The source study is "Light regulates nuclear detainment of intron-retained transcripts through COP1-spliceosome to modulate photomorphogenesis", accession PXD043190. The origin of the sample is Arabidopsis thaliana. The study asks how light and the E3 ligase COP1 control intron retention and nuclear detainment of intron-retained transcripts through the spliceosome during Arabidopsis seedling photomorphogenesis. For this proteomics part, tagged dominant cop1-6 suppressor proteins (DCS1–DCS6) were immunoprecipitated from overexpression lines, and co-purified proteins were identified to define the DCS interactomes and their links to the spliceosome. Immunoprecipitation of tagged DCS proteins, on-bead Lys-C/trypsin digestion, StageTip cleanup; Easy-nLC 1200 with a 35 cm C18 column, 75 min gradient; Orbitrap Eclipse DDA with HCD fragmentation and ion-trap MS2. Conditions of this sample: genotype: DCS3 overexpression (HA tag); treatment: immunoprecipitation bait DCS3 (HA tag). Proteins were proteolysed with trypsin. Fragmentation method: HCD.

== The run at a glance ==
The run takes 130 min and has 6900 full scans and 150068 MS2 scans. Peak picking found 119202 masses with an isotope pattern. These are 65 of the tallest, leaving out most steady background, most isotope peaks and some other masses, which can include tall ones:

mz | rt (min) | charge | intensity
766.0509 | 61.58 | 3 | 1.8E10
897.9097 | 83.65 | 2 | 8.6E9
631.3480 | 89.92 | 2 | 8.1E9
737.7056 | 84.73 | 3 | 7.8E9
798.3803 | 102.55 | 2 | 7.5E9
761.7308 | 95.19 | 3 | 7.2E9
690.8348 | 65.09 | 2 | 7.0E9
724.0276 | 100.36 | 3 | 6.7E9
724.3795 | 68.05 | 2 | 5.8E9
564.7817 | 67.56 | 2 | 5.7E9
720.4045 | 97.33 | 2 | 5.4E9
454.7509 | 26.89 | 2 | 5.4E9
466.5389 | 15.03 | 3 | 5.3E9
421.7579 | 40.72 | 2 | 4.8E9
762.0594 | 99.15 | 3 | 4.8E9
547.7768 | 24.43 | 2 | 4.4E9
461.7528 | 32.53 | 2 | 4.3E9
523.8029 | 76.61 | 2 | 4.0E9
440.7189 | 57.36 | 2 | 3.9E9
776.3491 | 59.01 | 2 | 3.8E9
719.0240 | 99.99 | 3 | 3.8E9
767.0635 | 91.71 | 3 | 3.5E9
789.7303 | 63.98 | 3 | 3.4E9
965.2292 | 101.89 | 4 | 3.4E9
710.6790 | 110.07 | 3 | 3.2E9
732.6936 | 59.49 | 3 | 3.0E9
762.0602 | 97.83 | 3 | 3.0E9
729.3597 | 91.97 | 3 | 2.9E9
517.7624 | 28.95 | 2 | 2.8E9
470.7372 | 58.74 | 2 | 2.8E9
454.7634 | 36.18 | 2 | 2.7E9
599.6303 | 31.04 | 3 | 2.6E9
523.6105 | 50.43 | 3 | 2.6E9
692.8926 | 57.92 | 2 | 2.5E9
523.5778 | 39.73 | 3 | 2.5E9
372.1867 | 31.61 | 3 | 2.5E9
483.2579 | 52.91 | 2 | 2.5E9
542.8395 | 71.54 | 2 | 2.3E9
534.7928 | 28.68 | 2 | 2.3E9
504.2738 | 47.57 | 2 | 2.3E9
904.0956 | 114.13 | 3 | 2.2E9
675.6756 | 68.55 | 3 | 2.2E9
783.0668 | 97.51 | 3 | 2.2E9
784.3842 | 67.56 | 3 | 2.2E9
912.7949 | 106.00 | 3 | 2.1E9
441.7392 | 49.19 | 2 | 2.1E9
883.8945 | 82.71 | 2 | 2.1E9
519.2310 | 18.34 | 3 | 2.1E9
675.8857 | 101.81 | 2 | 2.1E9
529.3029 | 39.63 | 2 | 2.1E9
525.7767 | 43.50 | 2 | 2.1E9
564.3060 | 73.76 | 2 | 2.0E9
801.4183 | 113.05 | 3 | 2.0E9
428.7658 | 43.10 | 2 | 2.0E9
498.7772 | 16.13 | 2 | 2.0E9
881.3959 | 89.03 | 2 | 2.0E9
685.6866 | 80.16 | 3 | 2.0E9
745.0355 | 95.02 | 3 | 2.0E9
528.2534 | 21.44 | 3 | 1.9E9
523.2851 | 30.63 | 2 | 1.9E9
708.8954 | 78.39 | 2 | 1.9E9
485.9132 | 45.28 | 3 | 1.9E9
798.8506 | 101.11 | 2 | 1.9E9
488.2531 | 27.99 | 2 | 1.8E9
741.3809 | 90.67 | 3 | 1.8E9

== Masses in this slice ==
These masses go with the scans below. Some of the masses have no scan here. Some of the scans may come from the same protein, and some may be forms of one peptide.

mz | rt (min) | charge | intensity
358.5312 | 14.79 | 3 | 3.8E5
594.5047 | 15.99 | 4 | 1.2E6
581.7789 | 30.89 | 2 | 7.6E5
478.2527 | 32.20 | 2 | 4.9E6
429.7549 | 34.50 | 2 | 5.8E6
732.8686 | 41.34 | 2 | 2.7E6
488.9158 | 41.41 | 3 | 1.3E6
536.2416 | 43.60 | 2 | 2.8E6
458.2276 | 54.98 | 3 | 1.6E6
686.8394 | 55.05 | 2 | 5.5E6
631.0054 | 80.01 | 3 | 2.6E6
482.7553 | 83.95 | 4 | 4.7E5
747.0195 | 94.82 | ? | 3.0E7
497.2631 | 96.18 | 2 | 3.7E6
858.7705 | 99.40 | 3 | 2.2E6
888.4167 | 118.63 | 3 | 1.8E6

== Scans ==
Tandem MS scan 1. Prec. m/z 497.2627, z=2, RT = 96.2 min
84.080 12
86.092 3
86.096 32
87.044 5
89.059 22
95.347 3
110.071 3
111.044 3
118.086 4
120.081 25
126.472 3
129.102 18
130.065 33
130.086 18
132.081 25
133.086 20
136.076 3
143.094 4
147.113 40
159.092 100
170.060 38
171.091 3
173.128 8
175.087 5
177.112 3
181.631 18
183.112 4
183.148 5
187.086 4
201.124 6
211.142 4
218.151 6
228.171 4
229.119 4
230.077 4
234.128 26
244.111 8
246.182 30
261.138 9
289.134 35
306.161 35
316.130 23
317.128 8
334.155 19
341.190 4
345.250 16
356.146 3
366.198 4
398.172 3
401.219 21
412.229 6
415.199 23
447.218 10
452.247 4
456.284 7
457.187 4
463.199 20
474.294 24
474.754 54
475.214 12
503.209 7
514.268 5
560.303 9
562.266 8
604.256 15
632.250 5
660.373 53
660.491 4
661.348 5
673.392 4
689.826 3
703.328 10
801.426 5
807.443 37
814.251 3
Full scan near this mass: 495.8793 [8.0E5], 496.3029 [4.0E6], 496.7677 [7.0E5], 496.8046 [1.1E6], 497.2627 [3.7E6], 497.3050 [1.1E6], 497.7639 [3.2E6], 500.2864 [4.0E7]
Ion assignments: y1 +K at 147.113 | y2 +V at 246.182 | y3 +V at 345.250 | y4 +E at 474.294 | y5 +W at 660.373 | y6 +F at 807.443 | b2 +WF at 334.155 | y1-18 at 129.102 | y1-17 at 130.086 | y2-18 at 228.171 | y4-18 at 456.284 | a2 at 306.161 | int WEV at 415.199 | int FWE at 463.199 | int WEVV at 514.268 | int FWEV at 562.266 | imm(K-17) at 84.080 | imm(F) at 120.081 | imm(W) at 159.092
Possible sequences: {"WFWEVVK": "99%"}
From: E3 ubiquitin-protein ligase UPL2 (UPL2, Q8H0T4) (or a close relative)

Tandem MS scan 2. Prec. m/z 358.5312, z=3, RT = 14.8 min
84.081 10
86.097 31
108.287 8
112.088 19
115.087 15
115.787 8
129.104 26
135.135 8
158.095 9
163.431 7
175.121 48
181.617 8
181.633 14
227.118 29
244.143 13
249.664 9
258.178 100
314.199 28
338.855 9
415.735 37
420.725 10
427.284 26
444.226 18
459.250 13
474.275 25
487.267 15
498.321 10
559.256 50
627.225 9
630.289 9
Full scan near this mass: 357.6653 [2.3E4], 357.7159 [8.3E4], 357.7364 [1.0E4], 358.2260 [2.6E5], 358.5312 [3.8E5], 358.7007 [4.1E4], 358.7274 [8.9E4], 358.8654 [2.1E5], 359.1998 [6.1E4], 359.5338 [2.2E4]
Ion assignments: y1 +R at 175.121 | y4^2+ +ALR at 258.178 | y7^2+ +AED at 415.735 | b2 +SR at 244.143 | b3^2+ +A at 158.095 | b4 +E at 444.226 | b5 +D at 559.256 | b6 +A at 630.289 | y2-17 at 314.199 | y3-17 at 427.284 | y4-17 at 498.321 | y4-17^2+ at 249.664 | b2-17 at 227.118 | imm(L/I) at 86.097 | imm(R-17) at 112.088
Possible sequences: {"SRAEDALRR": "99%"}
From: E3 ubiquitin-protein ligase UPL2 (UPL2, Q8H0T4)

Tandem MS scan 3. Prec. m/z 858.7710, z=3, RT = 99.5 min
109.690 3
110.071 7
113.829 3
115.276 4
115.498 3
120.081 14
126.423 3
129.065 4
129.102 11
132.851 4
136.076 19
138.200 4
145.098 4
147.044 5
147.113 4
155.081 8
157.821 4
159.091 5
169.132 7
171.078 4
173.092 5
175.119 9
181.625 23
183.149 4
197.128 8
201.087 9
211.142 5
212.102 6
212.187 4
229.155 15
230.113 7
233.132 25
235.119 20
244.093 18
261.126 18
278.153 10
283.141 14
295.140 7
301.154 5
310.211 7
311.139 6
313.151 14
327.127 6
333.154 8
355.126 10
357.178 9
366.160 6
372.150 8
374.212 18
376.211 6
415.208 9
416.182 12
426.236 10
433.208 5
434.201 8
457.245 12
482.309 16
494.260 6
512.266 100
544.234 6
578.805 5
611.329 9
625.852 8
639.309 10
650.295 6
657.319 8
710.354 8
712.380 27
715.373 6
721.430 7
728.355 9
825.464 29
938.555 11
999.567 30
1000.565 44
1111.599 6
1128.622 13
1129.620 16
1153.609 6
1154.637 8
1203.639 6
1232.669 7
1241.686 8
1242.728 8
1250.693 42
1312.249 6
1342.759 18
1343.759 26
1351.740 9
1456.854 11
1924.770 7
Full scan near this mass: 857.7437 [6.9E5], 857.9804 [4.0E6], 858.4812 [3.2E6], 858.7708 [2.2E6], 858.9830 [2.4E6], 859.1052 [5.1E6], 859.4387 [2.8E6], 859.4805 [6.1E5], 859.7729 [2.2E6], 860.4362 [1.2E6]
Ion assignments: y1 +K at 147.113 | y2 +M at 278.153 | y3 +H at 415.208 | y4 +P at 512.266 | y5 +V at 611.329 | y6 +T at 712.380 | y7 +L at 825.464 | y8 +L at 938.555 | y11 +PSQ at 1250.693 | y11^2+ at 625.852 | y12 +T at 1351.740 | b2 +AT at 173.092 | b3 +Q at 301.154 | b4 +D at 416.182 | b5 +Q at 544.234 | b6 +I at 657.319 | b7 +A at 728.355 | y1-18 at 129.102 | y2-17 at 261.126 | y11-18 at 1232.669 | b2-18 at 155.081 | b3-18 at 283.141 | b6-18 at 639.309 | b7-18 at 710.354 | a2 at 145.098 | int VP-28 at 169.132 | int VP at 197.128 | int TQ-18 at 212.102 | int TQ at 230.113 | int PH at 235.119 | int QD at 244.093 | int PSQ-18 at 295.140 | int YF at 311.139 | int PSQ at 313.151 | int FGQ at 333.154 | int DQI at 357.178 | int PHM at 366.160 | int QDQ at 372.150 | int PSQL at 426.236 | int FGQT at 434.201 | imm(H) at 110.071 | imm(F) at 120.081 | imm(Y) at 136.076
Possible sequences: {"ATQDQIAYFGQTPSQLLTVPHMK": "99%"}
From: BEACH domain-containing protein C2 (BCHC2, F4IG73)

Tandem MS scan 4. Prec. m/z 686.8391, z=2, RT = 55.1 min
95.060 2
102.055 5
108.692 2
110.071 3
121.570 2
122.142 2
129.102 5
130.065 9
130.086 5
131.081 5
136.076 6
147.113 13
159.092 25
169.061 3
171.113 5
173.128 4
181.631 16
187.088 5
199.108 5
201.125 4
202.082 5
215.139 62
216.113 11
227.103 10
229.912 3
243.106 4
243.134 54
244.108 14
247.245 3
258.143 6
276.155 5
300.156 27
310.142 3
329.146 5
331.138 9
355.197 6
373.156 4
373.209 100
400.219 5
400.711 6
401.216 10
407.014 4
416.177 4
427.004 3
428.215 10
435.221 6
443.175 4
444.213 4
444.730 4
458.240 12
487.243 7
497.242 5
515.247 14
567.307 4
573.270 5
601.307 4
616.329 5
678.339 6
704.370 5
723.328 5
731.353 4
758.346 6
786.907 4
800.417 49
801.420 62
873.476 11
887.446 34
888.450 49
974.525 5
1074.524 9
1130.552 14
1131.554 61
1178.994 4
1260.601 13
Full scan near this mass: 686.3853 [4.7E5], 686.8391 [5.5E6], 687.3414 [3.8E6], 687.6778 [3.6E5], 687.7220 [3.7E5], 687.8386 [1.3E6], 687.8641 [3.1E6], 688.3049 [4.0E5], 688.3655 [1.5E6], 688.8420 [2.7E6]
Ion assignments: y1 +K at 147.113 | y2 +E at 276.155 | y3 +P at 373.209 | y6 +SGV at 616.329 | y8 +PS at 800.417 | y8^2+ at 400.711 | y9 +S at 887.446 | y11 +GW at 1130.552 | b2 +IE at 243.134 | b3 +G at 300.156 | b5 +WS at 573.270 | y1-18 at 129.102 | y1-17 at 130.086 | y2-18 at 258.143 | y3-18 at 355.197 | y9-18^2+ at 435.221 | a2 at 215.139 | int PE-28 at 199.108 | int GW-28 at 216.113 | int PE at 227.103 | int GW at 244.108 | int PSSG at 329.146 | int GWS at 331.138 | int PSSGV at 428.215 | imm(E) at 102.055 | imm(W) at 159.092
Possible sequences: {"IEGWSPSSGVPEK": "99%"}
From: E3 ubiquitin-protein ligase UPL2 (UPL2, Q8H0T4) (or a close relative)

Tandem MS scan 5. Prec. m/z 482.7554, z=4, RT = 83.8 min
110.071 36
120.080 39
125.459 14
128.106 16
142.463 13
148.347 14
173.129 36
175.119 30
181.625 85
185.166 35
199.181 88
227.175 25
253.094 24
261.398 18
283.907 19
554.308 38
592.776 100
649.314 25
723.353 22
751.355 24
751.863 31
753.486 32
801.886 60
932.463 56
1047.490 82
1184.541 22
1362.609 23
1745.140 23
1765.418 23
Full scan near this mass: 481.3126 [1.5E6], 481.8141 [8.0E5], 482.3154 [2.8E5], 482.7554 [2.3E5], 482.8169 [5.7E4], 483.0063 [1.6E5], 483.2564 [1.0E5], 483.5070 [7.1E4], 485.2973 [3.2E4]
Ion assignments: y1 +R at 175.119 | y4 +HLE at 554.308 | y7 +SYQ at 932.463 | y8 +D at 1047.490 | y9 +H at 1184.541 | y9^2+ at 592.776 | y10^2+ +L at 649.314 | y12^2+ +GF at 751.355 | y13^2+ +T at 801.886 | b2 +IL at 227.175 | a2 at 199.181 | int HD at 253.094 | imm(H) at 110.071 | imm(F) at 120.080 | y12^2+ isotope at 751.863
Possible sequences: {"ILVTGFLHDSYQHLER": "99%"}
From: Calmodulin-binding transcription activator 6 (CAMTA6, Q9LSP8)

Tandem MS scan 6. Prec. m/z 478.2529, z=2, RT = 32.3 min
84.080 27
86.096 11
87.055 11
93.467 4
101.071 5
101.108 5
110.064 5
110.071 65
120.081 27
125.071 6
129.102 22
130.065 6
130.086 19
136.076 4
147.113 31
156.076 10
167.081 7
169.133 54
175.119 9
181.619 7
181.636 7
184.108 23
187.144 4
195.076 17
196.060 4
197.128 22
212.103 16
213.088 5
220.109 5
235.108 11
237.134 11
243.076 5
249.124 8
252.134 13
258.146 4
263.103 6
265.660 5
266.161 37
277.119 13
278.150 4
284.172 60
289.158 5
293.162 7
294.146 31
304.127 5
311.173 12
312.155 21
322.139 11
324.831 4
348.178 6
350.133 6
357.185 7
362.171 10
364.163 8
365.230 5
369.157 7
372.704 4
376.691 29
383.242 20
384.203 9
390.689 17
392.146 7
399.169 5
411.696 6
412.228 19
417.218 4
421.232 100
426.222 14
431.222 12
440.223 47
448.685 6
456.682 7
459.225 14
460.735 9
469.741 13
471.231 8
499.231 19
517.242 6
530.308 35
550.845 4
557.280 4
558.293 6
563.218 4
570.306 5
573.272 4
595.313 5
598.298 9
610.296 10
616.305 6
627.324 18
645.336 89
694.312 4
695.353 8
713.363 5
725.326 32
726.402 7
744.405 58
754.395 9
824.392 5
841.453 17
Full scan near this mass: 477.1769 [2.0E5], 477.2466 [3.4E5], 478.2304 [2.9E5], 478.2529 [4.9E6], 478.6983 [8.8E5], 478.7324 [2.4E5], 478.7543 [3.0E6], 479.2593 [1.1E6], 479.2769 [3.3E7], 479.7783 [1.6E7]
Ion assignments: y1 +K at 147.113 | y2 +H at 284.172 | y3 +V at 383.242 | y4 +F at 530.308 | y4^2+ at 265.660 | y5 +D at 645.336 | y6 +V at 744.405 | y6^2+ at 372.704 | y7 +P at 841.453 | y7^2+ at 421.232 | b2 +NP at 212.103 | b3 +V at 311.173 | b5 +DF at 573.272 | y1-18 at 129.102 | y1-17 at 130.086 | y2-18 at 266.161 | y3-18 at 365.230 | y5-18 at 627.324 | y6-18 at 726.402 | y7-18^2+ at 412.228 | b2-17 at 195.076 | b3-18 at 293.162 | b3-17 at 294.146 | a1 at 87.055 | a2 at 184.108 | parent-17^2+ at 469.741 | int PV-28 at 169.133 | int PV at 197.128 | int DF-28 at 235.108 | int VH at 237.134 | int DF at 263.103 | int PVD at 312.155 | int VDF at 362.171 | int FVH at 384.203 | int PVDF at 459.225 | int DFVH at 499.231 | int PVDFV at 558.293 | int PVDFVH at 695.353 | imm(K-17) at 84.080 | imm(K) at 101.108 | imm(H) at 110.071 | imm(F) at 120.081
Possible sequences: {"NPVDFVHK": "99%"}
From: BEACH domain-containing protein C2 (BCHC2, F4IG73)

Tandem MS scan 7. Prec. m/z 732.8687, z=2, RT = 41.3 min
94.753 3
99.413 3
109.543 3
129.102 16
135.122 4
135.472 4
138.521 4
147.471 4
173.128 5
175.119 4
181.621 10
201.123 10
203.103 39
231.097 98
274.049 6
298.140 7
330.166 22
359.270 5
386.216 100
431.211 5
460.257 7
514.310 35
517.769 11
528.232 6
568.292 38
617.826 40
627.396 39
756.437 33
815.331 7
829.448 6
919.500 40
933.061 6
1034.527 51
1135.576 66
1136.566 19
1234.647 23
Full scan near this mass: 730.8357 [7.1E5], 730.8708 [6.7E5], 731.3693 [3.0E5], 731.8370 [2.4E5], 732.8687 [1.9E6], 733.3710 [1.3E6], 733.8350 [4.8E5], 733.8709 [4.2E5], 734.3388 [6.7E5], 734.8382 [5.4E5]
Ion assignments: y1 +R at 175.119 | y4 +PGG at 386.216 | y5 +K at 514.310 | y6 +L at 627.396 | y7 +E at 756.437 | y8 +Y at 919.500 | y8^2+ at 460.257 | y9 +D at 1034.527 | y9^2+ at 517.769 | y10 +T at 1135.576 | y10^2+ at 568.292 | y11 +V at 1234.647 | y11^2+ at 617.826 | b2 +TE at 231.097 | b3 +V at 330.166 | b4 +T at 431.211 | b5-18 at 528.232 | a2 at 203.103 | int VT-28 at 173.128 | int VT at 201.123
Possible sequences: {"TEVTDYELKPGGR": "99%"}
From: E3 ubiquitin-protein ligase UPL2 (UPL2, Q8H0T4) (or a close relative)

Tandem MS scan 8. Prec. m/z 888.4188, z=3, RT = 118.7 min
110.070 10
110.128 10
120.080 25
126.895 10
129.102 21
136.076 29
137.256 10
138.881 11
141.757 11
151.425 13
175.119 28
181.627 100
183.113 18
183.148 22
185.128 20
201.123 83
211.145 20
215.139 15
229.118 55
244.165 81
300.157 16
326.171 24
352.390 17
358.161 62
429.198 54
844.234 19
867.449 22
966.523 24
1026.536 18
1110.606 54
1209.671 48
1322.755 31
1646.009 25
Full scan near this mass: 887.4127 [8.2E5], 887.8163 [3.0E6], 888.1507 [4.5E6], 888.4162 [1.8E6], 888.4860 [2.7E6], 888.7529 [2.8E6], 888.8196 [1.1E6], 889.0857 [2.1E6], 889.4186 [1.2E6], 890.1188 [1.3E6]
Ion assignments: no ion series assigned
Possible sequences: no peptide assigned

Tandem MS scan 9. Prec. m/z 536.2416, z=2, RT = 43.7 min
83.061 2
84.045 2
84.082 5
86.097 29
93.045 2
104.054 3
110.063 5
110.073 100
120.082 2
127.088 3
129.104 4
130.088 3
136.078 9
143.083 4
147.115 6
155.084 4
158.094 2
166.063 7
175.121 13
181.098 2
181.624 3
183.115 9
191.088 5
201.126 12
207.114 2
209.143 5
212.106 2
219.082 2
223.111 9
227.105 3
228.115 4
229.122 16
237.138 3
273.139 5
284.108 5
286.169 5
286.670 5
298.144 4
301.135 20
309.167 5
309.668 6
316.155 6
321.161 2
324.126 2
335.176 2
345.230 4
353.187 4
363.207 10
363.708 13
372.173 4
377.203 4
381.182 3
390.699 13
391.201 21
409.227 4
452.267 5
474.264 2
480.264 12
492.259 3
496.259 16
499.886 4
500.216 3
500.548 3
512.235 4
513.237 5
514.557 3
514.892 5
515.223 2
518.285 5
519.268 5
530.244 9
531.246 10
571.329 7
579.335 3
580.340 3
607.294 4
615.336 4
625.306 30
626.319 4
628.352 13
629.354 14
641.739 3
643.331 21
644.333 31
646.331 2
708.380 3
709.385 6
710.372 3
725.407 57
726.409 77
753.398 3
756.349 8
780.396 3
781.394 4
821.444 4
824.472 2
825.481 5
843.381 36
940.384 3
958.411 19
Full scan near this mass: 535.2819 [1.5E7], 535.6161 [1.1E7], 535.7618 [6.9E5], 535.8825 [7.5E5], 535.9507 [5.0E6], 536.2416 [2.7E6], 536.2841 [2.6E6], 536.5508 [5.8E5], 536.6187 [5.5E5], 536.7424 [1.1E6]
Ion assignments: y1 +R at 175.121 | y3 +FS at 409.227 | y4 +S at 496.259 | y5 +E at 625.306 | y6 +M at 756.349 | y7 +S at 843.381 | y8 +D at 958.411 | b2 +LD at 229.122 | b3 +S at 316.155 | y1-17 at 158.094 | y5-18 at 607.294 | b3-18 at 298.144 | a2 at 201.126 | imm(E-18) at 84.045 | imm(L/I) at 86.097 | imm(M) at 104.054 | imm(F) at 120.082
Possible sequences: {"LDSMESFSR": "99%"}
From: BEACH domain-containing protein C2 (BCHC2, F4IG73)
Probably co-isolated: YHASAIHVPGPEVAR/3 at m/z 535.28, with b2 at 301.135 | y3 at 345.230 | b3 at 372.173 | b5 at 530.244 | y5 at 571.329 | y6 at 628.352 | b6 at 643.331 | y7 at 725.407 | b7 at 780.396 | y8 at 824.472

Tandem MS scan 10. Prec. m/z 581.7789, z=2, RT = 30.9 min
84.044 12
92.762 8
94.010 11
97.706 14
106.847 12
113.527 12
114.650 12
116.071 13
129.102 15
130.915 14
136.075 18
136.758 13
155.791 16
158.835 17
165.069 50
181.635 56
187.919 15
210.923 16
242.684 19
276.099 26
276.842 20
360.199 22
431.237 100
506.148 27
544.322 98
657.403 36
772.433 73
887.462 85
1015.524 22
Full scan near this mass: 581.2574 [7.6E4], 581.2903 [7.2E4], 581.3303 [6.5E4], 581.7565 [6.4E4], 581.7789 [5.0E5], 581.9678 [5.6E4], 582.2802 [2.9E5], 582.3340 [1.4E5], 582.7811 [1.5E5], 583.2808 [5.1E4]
Ion assignments: y3 +ANR at 360.199 | y4 +A at 431.237 | y5 +I at 544.322 | y6 +I at 657.403 | y7 +D at 772.433 | y8 +D at 887.462 | y9 +Q at 1015.524 | b2 +M[Oxidation]Q at 276.099 | b4 +DD at 506.148 | imm(Q-17) at 84.044
Possible sequences: {"M[Oxidation]QDDIIAANR": "99%"}
From: BEACH domain-containing protein C2 (BCHC2, F4IG73)

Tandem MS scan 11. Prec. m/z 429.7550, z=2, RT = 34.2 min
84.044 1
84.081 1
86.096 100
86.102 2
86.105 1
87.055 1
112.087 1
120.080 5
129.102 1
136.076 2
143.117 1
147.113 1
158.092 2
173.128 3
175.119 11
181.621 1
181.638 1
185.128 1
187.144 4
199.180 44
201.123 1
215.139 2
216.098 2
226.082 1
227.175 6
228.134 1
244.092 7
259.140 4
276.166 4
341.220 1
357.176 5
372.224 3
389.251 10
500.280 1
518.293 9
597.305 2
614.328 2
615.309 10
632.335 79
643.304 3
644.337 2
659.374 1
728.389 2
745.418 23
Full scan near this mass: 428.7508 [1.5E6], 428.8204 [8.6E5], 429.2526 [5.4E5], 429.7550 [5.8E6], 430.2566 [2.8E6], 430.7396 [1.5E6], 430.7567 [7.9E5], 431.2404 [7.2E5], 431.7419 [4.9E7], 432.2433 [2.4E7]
Ion assignments: y1 +R at 175.119 | y2 +T at 276.166 | y3 +L at 389.251 | y4 +E at 518.293 | y5 +N at 632.335 | y6 +I at 745.418 | b2 +II at 227.175 | b3 +N at 341.220 | y1-17 at 158.092 | y2-17 at 259.140 | y3-17 at 372.224 | y4-18 at 500.280 | y5-18 at 614.328 | y5-17 at 615.309 | y6-17 at 728.389 | a2 at 199.180 | int LT-28 at 187.144 | int LT at 215.139 | int NE-28 at 216.098 | int NE-18 at 226.082 | int IN at 228.134 | int NE at 244.092 | int INE at 357.176 | imm(E-18) at 84.044 | imm(L/I) at 86.096 | imm(N) at 87.055 | imm(R-17) at 112.087
Possible sequences: {"IINELTR": "99%"}
From: E3 ubiquitin-protein ligase UPL2 (UPL2, Q8H0T4)

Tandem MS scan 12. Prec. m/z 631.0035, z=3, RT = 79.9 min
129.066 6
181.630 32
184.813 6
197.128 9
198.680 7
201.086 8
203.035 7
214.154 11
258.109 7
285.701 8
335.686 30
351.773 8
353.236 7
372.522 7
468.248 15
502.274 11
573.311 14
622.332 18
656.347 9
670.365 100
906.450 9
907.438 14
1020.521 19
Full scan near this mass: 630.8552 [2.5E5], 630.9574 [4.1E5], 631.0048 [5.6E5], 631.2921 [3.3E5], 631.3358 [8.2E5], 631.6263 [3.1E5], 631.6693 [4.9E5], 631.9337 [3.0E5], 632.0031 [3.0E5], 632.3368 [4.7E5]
Ion assignments: no ion series assigned
Possible sequences: unknown

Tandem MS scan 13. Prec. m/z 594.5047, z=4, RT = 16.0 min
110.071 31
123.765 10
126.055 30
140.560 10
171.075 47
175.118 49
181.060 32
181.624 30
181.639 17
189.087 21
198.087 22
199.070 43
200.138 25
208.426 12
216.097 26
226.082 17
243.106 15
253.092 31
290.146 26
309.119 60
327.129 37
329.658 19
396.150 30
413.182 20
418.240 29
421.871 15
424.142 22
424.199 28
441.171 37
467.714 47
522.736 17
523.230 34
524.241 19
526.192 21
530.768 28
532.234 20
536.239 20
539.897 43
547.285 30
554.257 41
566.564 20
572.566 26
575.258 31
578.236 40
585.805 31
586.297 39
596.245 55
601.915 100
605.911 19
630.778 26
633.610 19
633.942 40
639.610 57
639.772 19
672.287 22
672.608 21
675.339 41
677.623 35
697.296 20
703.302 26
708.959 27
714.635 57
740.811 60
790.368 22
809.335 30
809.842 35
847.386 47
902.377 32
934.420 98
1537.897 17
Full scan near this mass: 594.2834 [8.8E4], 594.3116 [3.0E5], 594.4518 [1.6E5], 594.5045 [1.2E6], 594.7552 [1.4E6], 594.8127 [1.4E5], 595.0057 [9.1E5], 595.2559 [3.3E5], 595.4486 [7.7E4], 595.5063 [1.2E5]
Ion assignments: y1 +R at 175.118 | y2 +D at 290.146 | y3 +K at 418.240 | y4 +E at 547.285 | y5 +Q at 675.339 | y6 +D at 790.368 | y7 +G at 847.386 | y7^2+ at 424.199 | y8 +S at 934.420 | y8^2+ at 467.714 | y10^2+ +SQ at 575.258 | y11^2+ +E at 639.772 | y12^2+ +D at 697.296 | y13^2+ +S at 740.811 | y14^2+ +H at 809.335 | y14^3+ at 539.897 | y15^3+ +D at 578.236 | y16^2+ +A at 902.377 | y16^3+ at 601.915 | y17^3+ +L at 639.610 | y18^3+ +N at 677.623 | y5-17^2+ at 329.658 | y9-18^2+ at 522.736 | y9-17^2+ at 523.230 | y11-18^2+ at 630.778 | b2-18 at 199.070 | b3-18 at 327.129 | b4-18 at 441.171 | b5-18 at 554.257 | a2 at 189.087 | int SQ-18 at 198.087 | int SQ at 216.097 | int QN at 243.106 | int DH at 253.092 | imm(H) at 110.071 | y14^2+ isotope at 809.842
Possible sequences: {"ESQNLADHSDESQSGDQEKDR": "99%"}
From: BEACH domain-containing protein C2 (BCHC2, F4IG73)

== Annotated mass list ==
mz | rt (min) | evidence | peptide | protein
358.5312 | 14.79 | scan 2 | SRAEDALRR | UPL2
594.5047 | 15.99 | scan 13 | ESQNLADHSDESQSGDQEKDR | BCHC2
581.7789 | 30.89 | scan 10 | M[Oxidation]QDDIIAANR | BCHC2
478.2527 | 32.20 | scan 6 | NPVDFVHK | BCHC2
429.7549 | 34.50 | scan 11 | IINELTR | UPL2
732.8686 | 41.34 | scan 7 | TEVTDYELKPGGR | UPL2 (or a close relative)
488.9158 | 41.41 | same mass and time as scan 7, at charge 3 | TEVTDYELKPGGR | UPL2 (or a close relative)
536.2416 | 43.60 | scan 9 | LDSMESFSR | BCHC2
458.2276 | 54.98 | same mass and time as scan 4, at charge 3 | IEGWSPSSGVPEK | UPL2 (or a close relative)
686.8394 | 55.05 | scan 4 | IEGWSPSSGVPEK | UPL2 (or a close relative)
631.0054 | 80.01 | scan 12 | no label | -
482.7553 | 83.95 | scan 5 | ILVTGFLHDSYQHLER | CAMTA6
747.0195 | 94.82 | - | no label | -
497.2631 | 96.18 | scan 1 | WFWEVVK | UPL2 (or a close relative)
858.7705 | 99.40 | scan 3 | ATQDQIAYFGQTPSQLLTVPHMK | BCHC2
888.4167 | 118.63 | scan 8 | no label | -

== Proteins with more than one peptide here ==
- Scans 1, 2, 4, 7 and 11: 5 peptides of E3 ubiquitin-protein ligase UPL2 (UPL2, Q8H0T4). These scans cover residues 1288-1296, 1898-1904, 2954-2966, 3466-3478 and 3564-3570 of its 3658 residues. 3 of the peptides could also come from a close relative.
- Scans 3, 6, 9, 10 and 13: 5 peptides of BEACH domain-containing protein C2 (BCHC2, F4IG73). These scans cover residues 1974-1983, 2022-2030, 2190-2210, 2474-2481 and 2541-2563 of its 3001 residues.